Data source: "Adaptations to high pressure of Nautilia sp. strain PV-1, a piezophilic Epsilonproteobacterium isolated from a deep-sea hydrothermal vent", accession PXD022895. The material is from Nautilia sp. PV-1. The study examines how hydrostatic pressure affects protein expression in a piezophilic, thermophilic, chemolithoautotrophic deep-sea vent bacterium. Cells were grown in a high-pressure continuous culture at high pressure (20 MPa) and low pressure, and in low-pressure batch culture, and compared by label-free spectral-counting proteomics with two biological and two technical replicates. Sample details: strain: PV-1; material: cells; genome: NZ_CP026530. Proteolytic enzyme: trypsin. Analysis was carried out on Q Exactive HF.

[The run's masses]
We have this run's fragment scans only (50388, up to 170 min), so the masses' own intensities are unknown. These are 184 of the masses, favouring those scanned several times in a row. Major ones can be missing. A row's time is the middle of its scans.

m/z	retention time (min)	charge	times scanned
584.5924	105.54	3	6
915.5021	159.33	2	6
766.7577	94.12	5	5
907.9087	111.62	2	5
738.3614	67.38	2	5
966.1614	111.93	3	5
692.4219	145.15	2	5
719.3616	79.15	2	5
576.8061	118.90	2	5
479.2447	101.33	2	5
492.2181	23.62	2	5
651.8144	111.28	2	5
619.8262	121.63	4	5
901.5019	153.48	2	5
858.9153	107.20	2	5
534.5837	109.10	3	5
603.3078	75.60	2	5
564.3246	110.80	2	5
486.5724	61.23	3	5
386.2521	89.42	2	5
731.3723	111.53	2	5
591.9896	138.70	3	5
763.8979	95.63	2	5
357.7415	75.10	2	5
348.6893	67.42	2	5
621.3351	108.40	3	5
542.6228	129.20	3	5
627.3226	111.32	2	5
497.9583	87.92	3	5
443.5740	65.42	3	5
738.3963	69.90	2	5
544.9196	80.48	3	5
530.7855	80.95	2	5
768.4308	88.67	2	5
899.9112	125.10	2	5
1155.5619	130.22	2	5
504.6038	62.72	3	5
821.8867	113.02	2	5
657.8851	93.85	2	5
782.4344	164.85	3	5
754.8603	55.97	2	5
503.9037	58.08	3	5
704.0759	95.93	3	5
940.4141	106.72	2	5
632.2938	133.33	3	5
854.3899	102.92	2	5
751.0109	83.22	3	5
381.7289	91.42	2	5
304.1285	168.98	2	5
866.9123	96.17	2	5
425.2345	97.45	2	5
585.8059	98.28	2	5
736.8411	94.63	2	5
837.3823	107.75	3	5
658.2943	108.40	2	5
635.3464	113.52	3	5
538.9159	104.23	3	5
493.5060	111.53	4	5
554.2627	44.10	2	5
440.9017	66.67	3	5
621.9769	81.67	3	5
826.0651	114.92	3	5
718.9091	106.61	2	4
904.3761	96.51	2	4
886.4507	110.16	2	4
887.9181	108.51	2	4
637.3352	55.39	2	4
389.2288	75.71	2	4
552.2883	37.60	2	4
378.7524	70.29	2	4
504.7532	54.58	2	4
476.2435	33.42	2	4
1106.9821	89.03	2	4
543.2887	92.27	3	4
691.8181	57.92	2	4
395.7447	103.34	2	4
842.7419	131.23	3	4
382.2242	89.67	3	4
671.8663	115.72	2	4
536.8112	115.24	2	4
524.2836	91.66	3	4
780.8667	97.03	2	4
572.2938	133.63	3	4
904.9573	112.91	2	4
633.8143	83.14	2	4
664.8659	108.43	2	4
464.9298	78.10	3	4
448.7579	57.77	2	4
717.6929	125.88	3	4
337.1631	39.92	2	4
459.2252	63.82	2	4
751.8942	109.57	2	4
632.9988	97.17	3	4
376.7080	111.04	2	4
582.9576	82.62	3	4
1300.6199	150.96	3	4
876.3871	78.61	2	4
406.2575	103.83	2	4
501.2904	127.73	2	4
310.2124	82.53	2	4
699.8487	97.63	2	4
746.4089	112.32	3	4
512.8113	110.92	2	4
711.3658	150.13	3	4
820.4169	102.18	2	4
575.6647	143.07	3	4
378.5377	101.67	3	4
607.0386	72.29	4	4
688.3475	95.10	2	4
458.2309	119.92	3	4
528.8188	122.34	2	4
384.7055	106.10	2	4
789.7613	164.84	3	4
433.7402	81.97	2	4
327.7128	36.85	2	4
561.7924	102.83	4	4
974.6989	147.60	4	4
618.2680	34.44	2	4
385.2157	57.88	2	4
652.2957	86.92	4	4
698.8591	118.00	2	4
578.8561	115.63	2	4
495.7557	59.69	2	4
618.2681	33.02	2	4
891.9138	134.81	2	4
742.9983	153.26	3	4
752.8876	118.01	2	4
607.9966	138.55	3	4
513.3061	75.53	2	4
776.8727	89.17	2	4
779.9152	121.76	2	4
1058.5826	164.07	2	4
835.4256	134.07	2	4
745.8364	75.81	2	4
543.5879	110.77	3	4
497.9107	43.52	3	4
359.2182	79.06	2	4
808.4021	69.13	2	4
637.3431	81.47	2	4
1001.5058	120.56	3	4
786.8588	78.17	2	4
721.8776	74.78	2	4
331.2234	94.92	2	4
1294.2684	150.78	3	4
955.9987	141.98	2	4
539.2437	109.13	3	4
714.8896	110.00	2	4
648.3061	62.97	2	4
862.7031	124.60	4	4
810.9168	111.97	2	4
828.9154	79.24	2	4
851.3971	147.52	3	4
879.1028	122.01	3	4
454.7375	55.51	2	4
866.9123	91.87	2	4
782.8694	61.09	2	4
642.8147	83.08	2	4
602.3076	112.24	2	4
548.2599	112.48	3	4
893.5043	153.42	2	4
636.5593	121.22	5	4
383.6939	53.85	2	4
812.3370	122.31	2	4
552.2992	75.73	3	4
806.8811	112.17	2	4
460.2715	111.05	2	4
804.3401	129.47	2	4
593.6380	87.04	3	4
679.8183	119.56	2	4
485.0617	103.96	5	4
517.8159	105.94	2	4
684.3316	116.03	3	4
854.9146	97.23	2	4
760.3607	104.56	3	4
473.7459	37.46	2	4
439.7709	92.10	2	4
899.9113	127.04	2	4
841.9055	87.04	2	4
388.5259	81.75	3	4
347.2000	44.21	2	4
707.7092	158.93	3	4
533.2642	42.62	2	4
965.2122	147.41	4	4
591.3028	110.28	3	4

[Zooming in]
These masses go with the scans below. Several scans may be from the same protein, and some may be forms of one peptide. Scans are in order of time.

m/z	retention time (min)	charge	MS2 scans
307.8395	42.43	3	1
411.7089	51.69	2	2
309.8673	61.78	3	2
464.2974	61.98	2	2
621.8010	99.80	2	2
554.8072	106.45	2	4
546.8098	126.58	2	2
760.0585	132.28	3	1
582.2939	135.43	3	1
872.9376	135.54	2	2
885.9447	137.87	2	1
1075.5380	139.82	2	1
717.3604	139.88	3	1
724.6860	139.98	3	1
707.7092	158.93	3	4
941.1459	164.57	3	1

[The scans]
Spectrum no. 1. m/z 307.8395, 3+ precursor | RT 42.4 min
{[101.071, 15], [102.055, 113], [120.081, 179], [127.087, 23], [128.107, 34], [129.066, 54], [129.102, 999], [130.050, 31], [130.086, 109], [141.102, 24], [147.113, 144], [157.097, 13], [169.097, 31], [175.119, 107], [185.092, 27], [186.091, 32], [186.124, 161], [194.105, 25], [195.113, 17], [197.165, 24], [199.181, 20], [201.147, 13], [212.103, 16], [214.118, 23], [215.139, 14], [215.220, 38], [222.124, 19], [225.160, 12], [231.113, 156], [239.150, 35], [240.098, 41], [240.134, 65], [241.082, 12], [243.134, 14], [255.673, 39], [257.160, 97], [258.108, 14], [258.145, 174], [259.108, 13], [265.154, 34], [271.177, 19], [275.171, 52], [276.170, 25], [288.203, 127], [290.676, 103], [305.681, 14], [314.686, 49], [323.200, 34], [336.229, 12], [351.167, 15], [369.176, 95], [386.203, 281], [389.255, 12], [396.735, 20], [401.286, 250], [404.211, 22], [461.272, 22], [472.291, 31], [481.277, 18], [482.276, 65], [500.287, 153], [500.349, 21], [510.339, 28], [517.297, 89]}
Proposed peptides:
- EFKLEQK - firm
Source protein: DNA-directed RNA polymerase subunit alpha (rpoA, B9L6T7, Nautilia profundicola)
Ion assignments: Q immonium at 101.071, a1 at 102.055, F immonium at 120.081, y1-H2O at 129.102, y1-NH3 at 130.086, y1 at 147.113, b3-H2O^2 at 194.105, y2-H2O at 257.160, y2-NH3 at 258.145, b2-H2O at 259.108, y2 at 275.171, y5-NH3^2 at 314.686, y5^2 at 323.200, y3-H2O at 386.203, int. FKL at 389.255, y6^2 at 396.735, y3 at 404.211, b4-H2O at 500.287, y4 at 517.297

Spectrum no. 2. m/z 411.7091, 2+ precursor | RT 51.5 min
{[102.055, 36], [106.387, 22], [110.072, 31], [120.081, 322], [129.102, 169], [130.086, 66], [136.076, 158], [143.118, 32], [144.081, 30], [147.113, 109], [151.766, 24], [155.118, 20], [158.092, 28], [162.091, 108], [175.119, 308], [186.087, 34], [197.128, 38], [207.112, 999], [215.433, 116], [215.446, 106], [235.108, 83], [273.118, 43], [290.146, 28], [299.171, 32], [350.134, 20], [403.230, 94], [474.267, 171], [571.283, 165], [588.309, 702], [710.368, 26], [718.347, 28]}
Proposed peptides:
- SFNALDR - firm
Source protein: DNA-directed RNA polymerase subunit alpha (rpoA, B9L6T7, Nautilia profundicola)
Ion assignments: F immonium at 120.081, y1-NH3 at 158.092, y1 at 175.119, int. NA at 186.087, a2 at 207.112, b2 at 235.108, y2-NH3 at 273.118, y2 at 290.146, int. NAL at 299.171, y3 at 403.230, y4 at 474.267, y5-NH3 at 571.283, y5 at 588.309, y6-NH3 at 718.347

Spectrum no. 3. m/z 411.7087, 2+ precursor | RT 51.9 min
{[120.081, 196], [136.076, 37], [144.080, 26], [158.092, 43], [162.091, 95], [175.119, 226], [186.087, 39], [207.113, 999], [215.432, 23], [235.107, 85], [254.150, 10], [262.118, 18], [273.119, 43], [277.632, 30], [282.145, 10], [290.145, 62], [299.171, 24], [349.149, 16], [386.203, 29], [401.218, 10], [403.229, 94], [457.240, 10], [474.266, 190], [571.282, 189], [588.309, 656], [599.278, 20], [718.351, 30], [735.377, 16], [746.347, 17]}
Same precursor as scan 2 and at about the same time. Shared peaks include scan 2's b2, y1, y2, y3, y4 and y5.
Proposed peptides:
- SFNALDR - firm
Source protein: DNA-directed RNA polymerase subunit alpha (rpoA, B9L6T7, Nautilia profundicola)
Ion assignments: F immonium at 120.081, y1-NH3 at 158.092, y1 at 175.119, int. NA at 186.087, a2 at 207.113, b2 at 235.107, int. FN at 262.118, y2-NH3 at 273.119, y2 at 290.145, int. NAL at 299.171, b3 at 349.149, y3-NH3 at 386.203, y3 at 403.229, y4-NH3 at 457.240, y4 at 474.266, y5-NH3 at 571.282, y5 at 588.309, y6-NH3 at 718.351, y6 at 735.377

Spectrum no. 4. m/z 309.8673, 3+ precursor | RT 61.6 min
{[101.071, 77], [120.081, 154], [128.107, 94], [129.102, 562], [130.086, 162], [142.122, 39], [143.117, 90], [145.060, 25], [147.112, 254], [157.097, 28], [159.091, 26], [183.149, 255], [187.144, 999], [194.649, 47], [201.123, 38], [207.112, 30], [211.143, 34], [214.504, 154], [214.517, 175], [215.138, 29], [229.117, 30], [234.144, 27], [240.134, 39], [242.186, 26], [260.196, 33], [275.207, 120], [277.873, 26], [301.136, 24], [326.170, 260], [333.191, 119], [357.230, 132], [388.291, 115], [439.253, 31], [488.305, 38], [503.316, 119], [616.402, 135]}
Proposed peptides:
- TLPLDIKK - firm
Source protein: DNA-directed RNA polymerase subunit alpha (rpoA, B9L6T7, Nautilia profundicola)
Ion assignments: y1-H2O at 129.102, y1-NH3 at 130.086, y1 at 147.112, int. LP-CO at 183.149, a2 at 187.144, y3^2 at 194.649, int. LD-CO at 201.123, int. LP at 211.143, b2 at 215.138, int. LD at 229.117, int. IK at 242.186, y2 at 275.207, int. PLD at 326.170, y6^2 at 357.230, y3 at 388.291, int. LPLD at 439.253, y4 at 503.316, y5 at 616.402

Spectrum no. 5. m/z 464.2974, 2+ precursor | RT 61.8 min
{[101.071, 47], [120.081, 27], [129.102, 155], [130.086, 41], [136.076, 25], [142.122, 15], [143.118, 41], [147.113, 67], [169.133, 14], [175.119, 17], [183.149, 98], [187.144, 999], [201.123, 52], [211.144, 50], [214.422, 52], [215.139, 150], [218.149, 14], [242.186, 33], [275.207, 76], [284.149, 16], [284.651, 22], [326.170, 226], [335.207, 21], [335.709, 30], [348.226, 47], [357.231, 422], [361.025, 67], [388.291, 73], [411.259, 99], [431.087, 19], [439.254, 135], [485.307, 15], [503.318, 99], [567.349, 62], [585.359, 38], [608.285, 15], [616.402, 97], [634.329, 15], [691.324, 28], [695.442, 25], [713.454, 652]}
Same neutral mass as scan 4, at another charge and at about the same time. Recurring here: scan 4's b2, y1, y2, y3, y4, y5 and y6^2.
Proposed peptides:
- TLPLDIKK - firm
Source protein: DNA-directed RNA polymerase subunit alpha (rpoA, B9L6T7, Nautilia profundicola)
Ion assignments: y1-H2O at 129.102, y1-NH3 at 130.086, y1 at 147.113, int. LP-CO at 183.149, a2 at 187.144, int. LP at 211.144, b2 at 215.139, int. IK at 242.186, y2 at 275.207, int. PLD at 326.170, y6-H2O^2 at 348.226, y6^2 at 357.231, y3 at 388.291, int. LPLD at 439.254, y4-H2O at 485.307, y4 at 503.318, int. PLDIK at 567.349, y5 at 616.402, y6-H2O at 695.442, y6 at 713.454

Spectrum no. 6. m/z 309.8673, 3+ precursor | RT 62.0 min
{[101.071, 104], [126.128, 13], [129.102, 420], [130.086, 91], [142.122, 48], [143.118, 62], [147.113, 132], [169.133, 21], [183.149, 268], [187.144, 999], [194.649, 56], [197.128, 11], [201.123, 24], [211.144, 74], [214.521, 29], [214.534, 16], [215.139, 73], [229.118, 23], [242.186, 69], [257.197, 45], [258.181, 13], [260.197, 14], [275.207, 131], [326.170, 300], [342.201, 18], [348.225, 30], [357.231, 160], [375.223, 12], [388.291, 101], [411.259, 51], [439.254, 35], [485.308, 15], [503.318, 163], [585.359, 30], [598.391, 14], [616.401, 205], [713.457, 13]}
The same precursor as scan 4 and at about the same time. The peaks in common include scan 4's b2, y1, y2, y3, y3^2, y4, y5 and y6^2.
Proposed peptides:
- TLPLDIKK - firm
Source protein: DNA-directed RNA polymerase subunit alpha (rpoA, B9L6T7, Nautilia profundicola)
Ion assignments: y1-H2O at 129.102, y1-NH3 at 130.086, y1 at 147.113, int. LP-CO at 183.149, a2 at 187.144, y3^2 at 194.649, b2-H2O at 197.128, int. LD-CO at 201.123, int. LP at 211.144, b2 at 215.139, int. LD at 229.118, int. IK at 242.186, y2-H2O at 257.197, y2-NH3 at 258.181, y2 at 275.207, int. PLD at 326.170, int. LDI at 342.201, y6-H2O^2 at 348.225, y6^2 at 357.231, y3 at 388.291, int. LPLD at 439.254, y4-H2O at 485.308, y4 at 503.318, y5-H2O at 598.391, y5 at 616.401, y6 at 713.457

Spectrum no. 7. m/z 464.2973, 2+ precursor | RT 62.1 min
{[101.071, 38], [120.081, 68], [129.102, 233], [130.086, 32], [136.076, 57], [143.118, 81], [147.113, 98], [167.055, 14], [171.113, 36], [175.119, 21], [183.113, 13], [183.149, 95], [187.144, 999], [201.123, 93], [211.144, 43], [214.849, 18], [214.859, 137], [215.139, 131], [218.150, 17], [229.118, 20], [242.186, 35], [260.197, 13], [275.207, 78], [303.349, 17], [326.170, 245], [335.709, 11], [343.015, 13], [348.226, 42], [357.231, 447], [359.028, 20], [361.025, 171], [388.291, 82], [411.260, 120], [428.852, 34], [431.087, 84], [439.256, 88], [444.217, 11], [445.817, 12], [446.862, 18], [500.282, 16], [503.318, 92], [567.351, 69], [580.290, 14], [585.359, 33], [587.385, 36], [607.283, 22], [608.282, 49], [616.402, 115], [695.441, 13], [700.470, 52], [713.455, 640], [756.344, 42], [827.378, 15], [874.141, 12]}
The same neutral mass as scan 4, in a different charge state. The peaks in common include scan 4's b2, y1, y2, y3, y4, y5 and y6^2.
Proposed peptides:
- TLPLDIKK - firm
Source protein: DNA-directed RNA polymerase subunit alpha (rpoA, B9L6T7, Nautilia profundicola)
Ion assignments: y1-H2O at 129.102, y1-NH3 at 130.086, y1 at 147.113, int. LP-CO at 183.149, a2 at 187.144, int. LD-CO at 201.123, int. LP at 211.144, b2 at 215.139, int. LD at 229.118, int. IK at 242.186, y2 at 275.207, int. PLD at 326.170, y6-H2O^2 at 348.226, y6^2 at 357.231, y3 at 388.291, int. LPLD at 439.256, y4 at 503.318, int. PLDIK at 567.351, y5 at 616.402, y6-H2O at 695.441, y6 at 713.455

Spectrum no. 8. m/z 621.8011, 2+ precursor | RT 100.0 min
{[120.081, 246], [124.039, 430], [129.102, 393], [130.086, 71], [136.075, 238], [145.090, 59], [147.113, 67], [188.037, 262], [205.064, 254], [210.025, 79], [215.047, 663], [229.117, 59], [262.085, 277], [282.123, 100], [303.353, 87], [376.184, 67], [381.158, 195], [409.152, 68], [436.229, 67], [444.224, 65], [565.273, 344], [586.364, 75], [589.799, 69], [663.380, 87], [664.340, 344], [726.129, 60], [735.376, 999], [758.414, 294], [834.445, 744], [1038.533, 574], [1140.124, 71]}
Proposed peptides:
- GM(+15.99)GFVAVENFR - firm
Source protein: DNA-directed RNA polymerase subunit alpha (rpoA, B9L6T7, Nautilia profundicola)
Ion assignments: F immonium at 120.081, b2 at 205.064, int. VE at 229.117, b3 at 262.085, a4 at 381.158, b4 at 409.152, y3 at 436.229, b5-CH4SO at 444.224, y4 at 565.273, precursor-CH4SO^2 at 589.799, y5 at 664.340, y6 at 735.376, y7 at 834.445, y9 at 1038.533

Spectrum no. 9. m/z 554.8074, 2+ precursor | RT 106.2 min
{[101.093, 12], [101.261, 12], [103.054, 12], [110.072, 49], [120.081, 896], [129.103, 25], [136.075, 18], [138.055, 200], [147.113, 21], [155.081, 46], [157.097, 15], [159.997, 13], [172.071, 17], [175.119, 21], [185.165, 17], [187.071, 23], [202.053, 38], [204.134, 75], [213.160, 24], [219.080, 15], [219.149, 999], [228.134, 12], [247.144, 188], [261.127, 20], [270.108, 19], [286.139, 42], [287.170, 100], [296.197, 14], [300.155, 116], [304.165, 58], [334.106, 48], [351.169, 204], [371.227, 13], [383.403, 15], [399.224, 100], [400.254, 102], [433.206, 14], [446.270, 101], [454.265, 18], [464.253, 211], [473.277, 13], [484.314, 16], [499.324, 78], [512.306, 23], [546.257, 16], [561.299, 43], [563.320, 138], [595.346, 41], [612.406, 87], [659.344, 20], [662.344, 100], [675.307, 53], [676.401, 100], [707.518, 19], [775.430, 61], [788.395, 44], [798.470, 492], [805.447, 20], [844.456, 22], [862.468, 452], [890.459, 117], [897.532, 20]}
Proposed peptides:
- FVGELVLM(+15.99)GK - firm
Source protein: DNA-directed RNA polymerase subunit alpha (rpoA, B9L6T7, Nautilia profundicola)
Ion assignments: F immonium at 120.081, y1-H2O at 129.103, y1 at 147.113, int. VG at 157.097, int. LV-CO at 185.165, int. GE at 187.071, y2 at 204.134, int. LV at 213.160, a2 at 219.149, b2 at 247.144, int. LM(+15.99) at 261.127, int. VGE at 286.139, y3-CH4SO at 287.170, int. GEL at 300.155, b3 at 304.165, y3 at 351.169, int. VGEL at 399.224, y4-CH4SO at 400.254, b4 at 433.206, y4 at 464.253, int. LVLM(+15.99) at 473.277, y5-CH4SO at 499.324, y5 at 563.320, y6-CH4SO at 612.406, y6 at 676.401, y8-CH4SO at 798.470, y7 at 805.447, y8-H2O at 844.456, y8 at 862.468, y9-CH4SO at 897.532

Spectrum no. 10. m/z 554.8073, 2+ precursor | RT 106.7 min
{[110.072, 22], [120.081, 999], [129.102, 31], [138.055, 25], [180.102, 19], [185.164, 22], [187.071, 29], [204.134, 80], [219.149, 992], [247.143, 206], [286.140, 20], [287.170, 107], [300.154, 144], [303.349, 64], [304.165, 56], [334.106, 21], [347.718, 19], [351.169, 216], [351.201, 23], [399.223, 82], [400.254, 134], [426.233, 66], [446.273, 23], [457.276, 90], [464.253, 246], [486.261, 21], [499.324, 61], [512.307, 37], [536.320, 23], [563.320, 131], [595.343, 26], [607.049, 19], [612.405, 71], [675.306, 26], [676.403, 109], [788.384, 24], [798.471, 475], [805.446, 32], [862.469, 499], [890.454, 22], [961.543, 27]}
The same precursor as scan 9. Shared peaks include scan 9's b3, y2, y3, y4, y5, y6, y7 and y8.
Proposed peptides:
- FVGELVLM(+15.99)GK - firm
Source protein: DNA-directed RNA polymerase subunit alpha (rpoA, B9L6T7, Nautilia profundicola)
Ion assignments: F immonium at 120.081, y1-H2O at 129.102, int. GE at 187.071, y2 at 204.134, a2 at 219.149, b2 at 247.143, int. VGE at 286.140, y3-CH4SO at 287.170, int. GEL at 300.154, b3 at 304.165, y3 at 351.169, int. VGEL at 399.223, y4-CH4SO at 400.254, y4 at 464.253, y5-CH4SO at 499.324, y5 at 563.320, y6-CH4SO at 612.405, y6 at 676.403, y8-CH4SO at 798.471, y7 at 805.446, y8 at 862.469, y9 at 961.543

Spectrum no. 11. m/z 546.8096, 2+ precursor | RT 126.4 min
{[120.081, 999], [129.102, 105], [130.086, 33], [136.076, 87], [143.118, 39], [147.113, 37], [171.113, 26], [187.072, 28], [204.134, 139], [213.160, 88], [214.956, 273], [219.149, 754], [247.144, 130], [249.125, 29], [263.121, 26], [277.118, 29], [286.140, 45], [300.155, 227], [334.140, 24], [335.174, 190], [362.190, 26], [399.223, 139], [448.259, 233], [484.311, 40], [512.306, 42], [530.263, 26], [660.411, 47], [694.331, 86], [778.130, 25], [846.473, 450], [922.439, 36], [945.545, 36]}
Compared with scan 10, this peptide measures about 16.00 Da lighter. Shared peaks include scan 10's b2 and y2. Shifted by that mass: scan 10's y3 to 335.174, y4 to 448.259, y6 to 660.411, y8 to 846.473, y9 to 945.545.
Proposed peptides:
- FVGELVLMGK - firm
Source protein: DNA-directed RNA polymerase subunit alpha (rpoA, B9L6T7, Nautilia profundicola)
Ion assignments: F immonium at 120.081, y1-H2O at 129.102, y1-NH3 at 130.086, y1 at 147.113, int. GE at 187.072, y2 at 204.134, int. LV at 213.160, a2 at 219.149, b2 at 247.144, int. VGE at 286.140, int. GEL at 300.155, y3 at 335.174, int. VGEL at 399.223, y4 at 448.259, y6 at 660.411, y8 at 846.473, y9 at 945.545

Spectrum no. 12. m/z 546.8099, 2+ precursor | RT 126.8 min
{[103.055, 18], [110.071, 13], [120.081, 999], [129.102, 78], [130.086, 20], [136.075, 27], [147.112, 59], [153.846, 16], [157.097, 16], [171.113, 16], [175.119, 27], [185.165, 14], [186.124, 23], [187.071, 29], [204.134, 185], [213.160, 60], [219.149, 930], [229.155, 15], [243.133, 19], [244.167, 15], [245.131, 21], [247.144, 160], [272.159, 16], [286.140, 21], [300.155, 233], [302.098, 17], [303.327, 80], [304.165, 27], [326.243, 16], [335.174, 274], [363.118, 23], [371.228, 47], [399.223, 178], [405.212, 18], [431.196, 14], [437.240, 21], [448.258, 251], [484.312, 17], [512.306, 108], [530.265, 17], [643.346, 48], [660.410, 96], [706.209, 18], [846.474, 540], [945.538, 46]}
The same precursor as scan 11 and at about the same time. Shared peaks include that scan's b2, y1, y2, y3, y4, y6, y8 and y9.
Proposed peptides:
- FVGELVLMGK - firm
Source protein: DNA-directed RNA polymerase subunit alpha (rpoA, B9L6T7, Nautilia profundicola)
Ion assignments: F immonium at 120.081, y1-H2O at 129.102, y1-NH3 at 130.086, y1 at 147.112, int. VG at 157.097, int. LV-CO at 185.165, y2-H2O at 186.124, int. GE at 187.071, y2 at 204.134, int. LV at 213.160, a2 at 219.149, int. EL at 243.133, int. LM at 245.131, b2 at 247.144, int. VGE at 286.140, int. GEL at 300.155, b3 at 304.165, int. LVL at 326.243, y3 at 335.174, int. VGEL at 399.223, y4 at 448.258, y6 at 660.410, y8 at 846.474, y9 at 945.538

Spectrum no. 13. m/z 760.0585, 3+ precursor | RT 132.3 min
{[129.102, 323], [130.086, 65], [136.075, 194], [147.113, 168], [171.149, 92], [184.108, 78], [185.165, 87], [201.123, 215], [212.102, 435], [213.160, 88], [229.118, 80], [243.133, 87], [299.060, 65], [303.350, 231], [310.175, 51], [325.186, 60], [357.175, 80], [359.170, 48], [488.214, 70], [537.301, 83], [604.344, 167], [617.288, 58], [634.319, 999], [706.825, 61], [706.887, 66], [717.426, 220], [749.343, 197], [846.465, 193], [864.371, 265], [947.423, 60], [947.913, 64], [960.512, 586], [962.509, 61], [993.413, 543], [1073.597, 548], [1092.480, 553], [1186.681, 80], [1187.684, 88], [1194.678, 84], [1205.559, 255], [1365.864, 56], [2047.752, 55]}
Proposed peptides:
- KVVYNIENILVEDDPNFEK - firm
Source protein: DNA-directed RNA polymerase subunit alpha (rpoA, B9L6T7, Nautilia profundicola)
Ion assignments: y1-H2O at 129.102, y1-NH3 at 130.086, Y immonium at 136.075, y1 at 147.113, int. PN-CO at 184.108, int. LV-CO at 185.165, int. VE-CO at 201.123, int. PN at 212.102, int. LV at 213.160, int. VE at 229.118, int. IE at 243.133, int. NIE at 357.175, int. PNF at 359.170, int. PNFE at 488.214, b9^2 at 537.301, b5 at 604.344, y5-NH3 at 617.288, y5 at 634.319, b6 at 717.426, y6 at 749.343, b7 at 846.465, y7 at 864.371, b8 at 960.512, y8 at 993.413, b9 at 1073.597, y9 at 1092.480, b10 at 1186.681, b10 isotope at 1187.684, y10 at 1205.559

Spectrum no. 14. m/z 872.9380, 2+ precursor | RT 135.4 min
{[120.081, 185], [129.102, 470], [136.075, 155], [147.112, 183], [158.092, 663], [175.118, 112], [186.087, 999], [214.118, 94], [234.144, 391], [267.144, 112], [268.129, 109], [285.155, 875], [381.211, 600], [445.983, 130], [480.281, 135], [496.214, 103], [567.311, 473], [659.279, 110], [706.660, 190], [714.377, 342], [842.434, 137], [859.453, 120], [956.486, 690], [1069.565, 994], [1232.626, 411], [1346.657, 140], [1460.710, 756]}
Proposed peptides:
- NAVNNYLNQFSVFSK - firm
Source protein: DNA-directed RNA polymerase subunit alpha (rpoA, B9L6T7, Nautilia profundicola)
Ion assignments: F immonium at 120.081, y1-H2O at 129.102, Y immonium at 136.075, y1 at 147.112, a2 at 158.092, b2 at 186.087, int. VN at 214.118, y2 at 234.144, b3-H2O at 267.144, b3-NH3 at 268.129, b3 at 285.155, y3 at 381.211, y4 at 480.281, b5-NH3 at 496.214, y5 at 567.311, b6-NH3 at 659.279, y6 at 714.377, y7 at 842.434, y8 at 956.486, y9 at 1069.565, y10 at 1232.626, y11 at 1346.657, y12 at 1460.710

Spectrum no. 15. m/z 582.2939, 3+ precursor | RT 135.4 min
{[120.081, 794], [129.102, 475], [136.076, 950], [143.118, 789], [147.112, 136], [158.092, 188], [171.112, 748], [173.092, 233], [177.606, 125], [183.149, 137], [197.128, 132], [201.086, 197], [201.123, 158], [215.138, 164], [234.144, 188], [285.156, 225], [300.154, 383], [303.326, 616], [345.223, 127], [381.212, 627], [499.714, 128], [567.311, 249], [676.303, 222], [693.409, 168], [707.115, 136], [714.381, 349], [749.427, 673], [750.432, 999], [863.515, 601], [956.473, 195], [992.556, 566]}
The same neutral mass as scan 14, at another charge and at about the same time. The peaks in common include scan 14's b3, y1, y2, y3, y5, y6 and y8.
Proposed peptides:
- NAVNNYLNQFSVFSK - firm
Source protein: DNA-directed RNA polymerase subunit alpha (rpoA, B9L6T7, Nautilia profundicola)
Ion assignments: F immonium at 120.081, y1-H2O at 129.102, Y immonium at 136.076, y1 at 147.112, a2 at 158.092, y2 at 234.144, b3 at 285.156, y3 at 381.212, y5 at 567.311, b6 at 676.303, y6 at 714.381, y8 at 956.473

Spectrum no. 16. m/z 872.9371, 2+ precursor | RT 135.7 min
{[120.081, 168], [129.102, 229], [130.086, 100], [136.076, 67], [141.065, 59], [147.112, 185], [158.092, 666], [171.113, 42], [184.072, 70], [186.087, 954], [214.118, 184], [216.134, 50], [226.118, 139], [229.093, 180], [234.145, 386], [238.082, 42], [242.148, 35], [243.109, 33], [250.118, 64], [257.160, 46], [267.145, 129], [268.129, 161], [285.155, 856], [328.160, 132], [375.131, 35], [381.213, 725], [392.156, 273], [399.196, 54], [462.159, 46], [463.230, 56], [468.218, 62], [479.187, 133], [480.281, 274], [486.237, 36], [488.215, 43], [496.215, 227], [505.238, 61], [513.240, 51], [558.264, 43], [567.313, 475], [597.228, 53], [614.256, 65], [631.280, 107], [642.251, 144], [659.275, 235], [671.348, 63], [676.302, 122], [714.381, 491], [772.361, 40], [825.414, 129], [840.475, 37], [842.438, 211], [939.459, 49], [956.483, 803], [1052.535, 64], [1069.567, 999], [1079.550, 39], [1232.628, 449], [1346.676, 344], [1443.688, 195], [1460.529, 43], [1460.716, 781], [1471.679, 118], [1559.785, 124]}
The same neutral mass as scan 15, in a different charge state and at about the same time. The peaks in common include that scan's b3, b6, y1, y2, y3, y5, y6 and y8.
Proposed peptides:
- NAVNNYLNQFSVFSK - firm
Source protein: DNA-directed RNA polymerase subunit alpha (rpoA, B9L6T7, Nautilia profundicola)
Ion assignments: F immonium at 120.081, y1-H2O at 129.102, y1-NH3 at 130.086, Y immonium at 136.076, y1 at 147.112, a2 at 158.092, int. AV at 171.113, b2 at 186.087, int. VN at 214.118, y2-H2O at 216.134, int. NN at 229.093, y2 at 234.145, int. NQ at 243.109, a3 at 257.160, b3-H2O at 267.145, b3-NH3 at 268.129, b3 at 285.155, int. VNN at 328.160, y3 at 381.213, int. NNY at 392.156, b4 at 399.196, y4 at 480.281, b5-NH3 at 496.215, int. NNYL at 505.238, b5 at 513.240, y5 at 567.313, b6-NH3 at 659.275, b6 at 676.302, y6 at 714.381, b7-NH3 at 772.361, y7-NH3 at 825.414, y7 at 842.438, y8-NH3 at 939.459, y8 at 956.483, y9-NH3 at 1052.535, y9 at 1069.567, y10 at 1232.628, y11 at 1346.676, y12-NH3 at 1443.688, y12 at 1460.716, y13 at 1559.785

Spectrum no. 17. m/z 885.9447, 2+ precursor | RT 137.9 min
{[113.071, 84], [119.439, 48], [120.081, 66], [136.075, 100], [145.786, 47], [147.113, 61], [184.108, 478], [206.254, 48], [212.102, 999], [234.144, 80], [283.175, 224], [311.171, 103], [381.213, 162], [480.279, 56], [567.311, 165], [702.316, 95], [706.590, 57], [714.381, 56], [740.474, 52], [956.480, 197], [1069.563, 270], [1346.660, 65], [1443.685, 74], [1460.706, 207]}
Compared with scan 14, the neutral mass is about 26.01 Da heavier. Recurring here: scan 14's y3, y4, y5, y6, y8, y9, y11 and y12. Moved by the same mass: scan 14's b2 to 212.102, b3 to 311.171.
Proposed peptides:
- (+26.02)-NAVNNYLNQFSVFSK - good
Source protein: DNA-directed RNA polymerase subunit alpha (rpoA, B9L6T7, Nautilia profundicola)
Ion assignments: a1 at 113.071, F immonium at 120.081, Y immonium at 136.075, y1 at 147.113, a2 at 184.108, b2 at 212.102, y2 at 234.144, a3 at 283.175, b3 at 311.171, y3 at 381.213, y4 at 480.279, y5 at 567.311, b6 at 702.316, y6 at 714.381, y8 at 956.480, y9 at 1069.563, y11 at 1346.660, y12-NH3 at 1443.685, y12 at 1460.706

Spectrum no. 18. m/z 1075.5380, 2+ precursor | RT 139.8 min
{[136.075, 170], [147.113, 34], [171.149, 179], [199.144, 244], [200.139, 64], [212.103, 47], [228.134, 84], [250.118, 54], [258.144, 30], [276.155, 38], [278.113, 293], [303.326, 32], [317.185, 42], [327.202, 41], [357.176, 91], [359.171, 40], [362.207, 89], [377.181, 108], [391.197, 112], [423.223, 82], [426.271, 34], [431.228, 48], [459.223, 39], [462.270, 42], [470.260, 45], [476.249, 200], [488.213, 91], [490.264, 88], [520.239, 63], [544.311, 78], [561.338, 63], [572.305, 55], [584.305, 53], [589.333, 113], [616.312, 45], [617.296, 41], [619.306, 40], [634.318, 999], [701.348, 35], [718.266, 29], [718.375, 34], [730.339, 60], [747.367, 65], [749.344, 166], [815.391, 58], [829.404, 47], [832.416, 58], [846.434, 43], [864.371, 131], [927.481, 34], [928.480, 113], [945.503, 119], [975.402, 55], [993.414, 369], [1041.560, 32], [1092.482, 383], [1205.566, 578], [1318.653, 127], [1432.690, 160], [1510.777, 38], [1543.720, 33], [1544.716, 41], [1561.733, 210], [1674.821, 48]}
Compared with scan 13, this peptide measures about 128.09 Da lighter. The peaks in common include that scan's y1, y5, y6, y7, y8, y9 and y10. Shifted by that mass: scan 13's b5 to 476.249 (b4 here), b6 to 589.333 (b5 here), b7 to 718.375 (b6 here), b8 to 832.416 (b7 here), b9 to 945.503 (b8 here).
Proposed peptides:
- VVYNIENILVEDDPNFEK - firm
Source protein: DNA-directed RNA polymerase subunit alpha (rpoA, B9L6T7, Nautilia profundicola)
Ion assignments: Y immonium at 136.075, y1 at 147.113, a2 at 171.149, b2 at 199.144, int. NI-CO at 200.139, int. PN at 212.103, int. NI at 228.134, int. YN-CO at 250.118, y2-H2O at 258.144, y2 at 276.155, int. YN at 278.113, int. NIE at 357.176, int. PNF at 359.171, b3 at 362.207, int. VYN at 377.181, int. YNI at 391.197, y3 at 423.223, b4-NH3 at 459.223, int. IENI at 470.260, b4 at 476.249, int. PNFE at 488.213, int. VYNI at 490.264, y4-NH3 at 520.239, a5 at 561.338, b5-NH3 at 572.305, b5 at 589.333, y5-H2O at 616.312, y5-NH3 at 617.296, y5 at 634.318, b6-NH3 at 701.348, b6 at 718.375, y6 at 749.344, b7-NH3 at 815.391, y14-NH3^2 at 829.404, b7 at 832.416, y7 at 864.371, b8-NH3 at 928.480, b8 at 945.503, y8-H2O at 975.402, y8 at 993.414, b9-NH3 at 1041.560, y9 at 1092.482, y10 at 1205.566, y11 at 1318.653, y12 at 1432.690, y13-H2O at 1543.720, y13-NH3 at 1544.716, y13 at 1561.733, y14 at 1674.821

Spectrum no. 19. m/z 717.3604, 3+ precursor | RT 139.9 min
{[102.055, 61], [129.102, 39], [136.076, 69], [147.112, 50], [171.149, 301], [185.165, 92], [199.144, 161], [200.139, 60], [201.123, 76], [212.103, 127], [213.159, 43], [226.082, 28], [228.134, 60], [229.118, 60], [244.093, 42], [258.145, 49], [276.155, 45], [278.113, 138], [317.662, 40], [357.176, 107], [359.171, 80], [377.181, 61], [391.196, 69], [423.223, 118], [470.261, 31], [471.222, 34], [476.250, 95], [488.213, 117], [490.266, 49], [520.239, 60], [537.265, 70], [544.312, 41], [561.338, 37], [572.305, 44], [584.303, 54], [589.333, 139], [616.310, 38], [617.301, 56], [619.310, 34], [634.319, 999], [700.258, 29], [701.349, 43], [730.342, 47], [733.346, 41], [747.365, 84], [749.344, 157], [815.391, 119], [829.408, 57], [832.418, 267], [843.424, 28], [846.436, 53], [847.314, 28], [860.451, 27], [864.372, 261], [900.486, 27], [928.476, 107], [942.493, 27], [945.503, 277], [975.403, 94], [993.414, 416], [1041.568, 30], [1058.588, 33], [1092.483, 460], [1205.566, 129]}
The same neutral mass as scan 18, in a different charge state and at about the same time. Shared peaks include that scan's y2, y3, y5, y6, y7, y8, y9 and y10.
Proposed peptides:
- VVYNIENILVEDDPNFEK - firm
Source protein: DNA-directed RNA polymerase subunit alpha (rpoA, B9L6T7, Nautilia profundicola)
Ion assignments: E immonium at 102.055, y1-H2O at 129.102, Y immonium at 136.076, y1 at 147.112, a2 at 171.149, int. LV-CO at 185.165, b2 at 199.144, int. NI-CO at 200.139, int. VE-CO at 201.123, int. PN at 212.103, int. LV at 213.159, int. EN-H2O at 226.082, int. NI at 228.134, int. VE at 229.118, int. EN at 244.093, y2-H2O at 258.145, y2 at 276.155, int. YN at 278.113, y5^2 at 317.662, int. NIE at 357.176, int. PNF at 359.171, int. VYN at 377.181, int. YNI at 391.196, y3 at 423.223, int. IENI at 470.261, int. NIEN at 471.222, b4 at 476.250, int. PNFE at 488.213, int. VYNI at 490.266, y4-NH3 at 520.239, y4 at 537.265, a5 at 561.338, b5-NH3 at 572.305, b5 at 589.333, y5-H2O at 616.310, y5 at 634.319, b6-NH3 at 701.349, y6 at 749.344, b7-NH3 at 815.391, y14-NH3^2 at 829.408, b7 at 832.418, y7 at 864.372, b8-NH3 at 928.476, b8 at 945.503, y8-H2O at 975.403, y8 at 993.414, b9-NH3 at 1041.568, b9 at 1058.588, y9 at 1092.483, y10 at 1205.566

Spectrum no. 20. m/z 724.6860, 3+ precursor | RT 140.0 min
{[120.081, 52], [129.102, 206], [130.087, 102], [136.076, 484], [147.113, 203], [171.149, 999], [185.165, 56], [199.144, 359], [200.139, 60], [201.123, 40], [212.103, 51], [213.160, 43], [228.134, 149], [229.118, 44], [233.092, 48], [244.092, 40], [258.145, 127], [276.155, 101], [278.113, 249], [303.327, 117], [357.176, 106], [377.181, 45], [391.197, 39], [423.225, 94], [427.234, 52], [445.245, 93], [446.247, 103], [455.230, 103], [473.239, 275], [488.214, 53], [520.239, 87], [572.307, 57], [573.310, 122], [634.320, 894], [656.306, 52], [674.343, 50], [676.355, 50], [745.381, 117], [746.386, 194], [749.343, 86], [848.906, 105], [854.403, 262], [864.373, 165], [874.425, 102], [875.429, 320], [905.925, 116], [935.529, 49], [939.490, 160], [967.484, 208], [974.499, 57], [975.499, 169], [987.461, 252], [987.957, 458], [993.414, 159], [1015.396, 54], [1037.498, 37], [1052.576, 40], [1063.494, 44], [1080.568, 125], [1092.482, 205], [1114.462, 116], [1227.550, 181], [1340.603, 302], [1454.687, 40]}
Proposed peptides: not identified

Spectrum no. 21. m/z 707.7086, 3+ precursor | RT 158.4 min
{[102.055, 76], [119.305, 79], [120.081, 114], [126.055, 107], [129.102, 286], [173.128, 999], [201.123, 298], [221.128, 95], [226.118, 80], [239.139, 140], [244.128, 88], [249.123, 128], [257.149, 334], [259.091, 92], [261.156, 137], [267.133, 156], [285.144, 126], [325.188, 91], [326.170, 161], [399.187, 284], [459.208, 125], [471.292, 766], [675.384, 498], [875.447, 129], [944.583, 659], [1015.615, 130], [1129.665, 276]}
Proposed peptides:
- SLEEIFDKLEEIGFPLNK - good
Source protein: DNA-directed RNA polymerase subunit alpha (rpoA, B9L6T7, Nautilia profundicola)
Ion assignments: E immonium at 102.055, F immonium at 120.081, y1-H2O at 129.102, a2 at 173.128, b2 at 201.123, y2-NH3 at 244.128, int. EE at 259.091, y2 at 261.156, int. PLN at 325.188, b4 at 459.208, y4 at 471.292, y6 at 675.384

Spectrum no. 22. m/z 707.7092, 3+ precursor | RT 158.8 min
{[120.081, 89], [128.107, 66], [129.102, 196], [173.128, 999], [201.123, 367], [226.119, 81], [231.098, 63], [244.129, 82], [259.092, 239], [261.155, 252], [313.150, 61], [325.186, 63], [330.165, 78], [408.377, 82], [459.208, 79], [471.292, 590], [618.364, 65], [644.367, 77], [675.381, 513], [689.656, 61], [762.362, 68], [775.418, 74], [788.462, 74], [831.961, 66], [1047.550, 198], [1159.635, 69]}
The same precursor as scan 21 and at about the same time. The peaks in common include scan 21's b2, b4, y2, y4 and y6.
Proposed peptides:
- SLEEIFDKLEEIGFPLNK - firm
Source protein: DNA-directed RNA polymerase subunit alpha (rpoA, B9L6T7, Nautilia profundicola)
Ion assignments: F immonium at 120.081, y1-H2O at 129.102, a2 at 173.128, b2 at 201.123, int. EE-CO at 231.098, y2-NH3 at 244.129, int. EE at 259.092, y2 at 261.155, int. PLN at 325.186, b3 at 330.165, b4 at 459.208, y4 at 471.292, y5 at 618.364, y11^2 at 644.367, y6 at 675.381, y13^2 at 775.418, y7 at 788.462, y14^2 at 831.961, y10 at 1159.635

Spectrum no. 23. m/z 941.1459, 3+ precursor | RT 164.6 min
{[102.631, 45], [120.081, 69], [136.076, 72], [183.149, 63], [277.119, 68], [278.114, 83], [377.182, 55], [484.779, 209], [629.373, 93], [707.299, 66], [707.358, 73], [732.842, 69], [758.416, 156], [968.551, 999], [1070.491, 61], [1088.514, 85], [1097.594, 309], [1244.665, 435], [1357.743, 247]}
Proposed peptides:
- TSQSVELDEVYNVLFEPIENLNLR - good
Source protein: DNA-directed RNA polymerase subunit alpha (rpoA, B9L6T7, Nautilia profundicola)
Ion assignments: F immonium at 120.081, Y immonium at 136.076, int. FE at 277.119, int. YN at 278.114, int. VYN at 377.182, y8^2 at 484.779, y5 at 629.373, y6 at 758.416, y8 at 968.551, b10-H2O at 1070.491, b10 at 1088.514, y9 at 1097.594, y10 at 1244.665, y11 at 1357.743

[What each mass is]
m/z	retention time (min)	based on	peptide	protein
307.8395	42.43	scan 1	EFKLEQK	rpoA
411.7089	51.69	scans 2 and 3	SFNALDR	rpoA
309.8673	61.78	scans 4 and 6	TLPLDIKK	rpoA
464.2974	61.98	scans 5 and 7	TLPLDIKK	rpoA
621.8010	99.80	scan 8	GM(+15.99)GFVAVENFR	rpoA
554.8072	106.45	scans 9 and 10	FVGELVLM(+15.99)GK	rpoA
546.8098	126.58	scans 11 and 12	FVGELVLMGK	rpoA
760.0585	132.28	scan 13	KVVYNIENILVEDDPNFEK	rpoA
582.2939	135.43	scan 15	NAVNNYLNQFSVFSK	rpoA
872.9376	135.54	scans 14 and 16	NAVNNYLNQFSVFSK	rpoA
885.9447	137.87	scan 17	(+26.02)-NAVNNYLNQFSVFSK	rpoA
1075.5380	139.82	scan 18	VVYNIENILVEDDPNFEK	rpoA
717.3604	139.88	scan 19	VVYNIENILVEDDPNFEK	rpoA
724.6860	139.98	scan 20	not assigned	-
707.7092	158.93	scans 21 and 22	SLEEIFDKLEEIGFPLNK	rpoA
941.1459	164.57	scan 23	TSQSVELDEVYNVLFEPIENLNLR	rpoA

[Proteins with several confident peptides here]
- Scans 1, 2, 3, 4, 5, 6, 7, 8, 9, 10, 11, 12, 13, 14, 15, 16, 17, 18, 19, 21, 22 and 23: 10 peptides of DNA-directed RNA polymerase subunit alpha (rpoA, B9L6T7, Nautilia profundicola). These scans cover residues 146-156, 175-193, 212-257, 260-266, 271-280 and 293-318 of its 330 residues.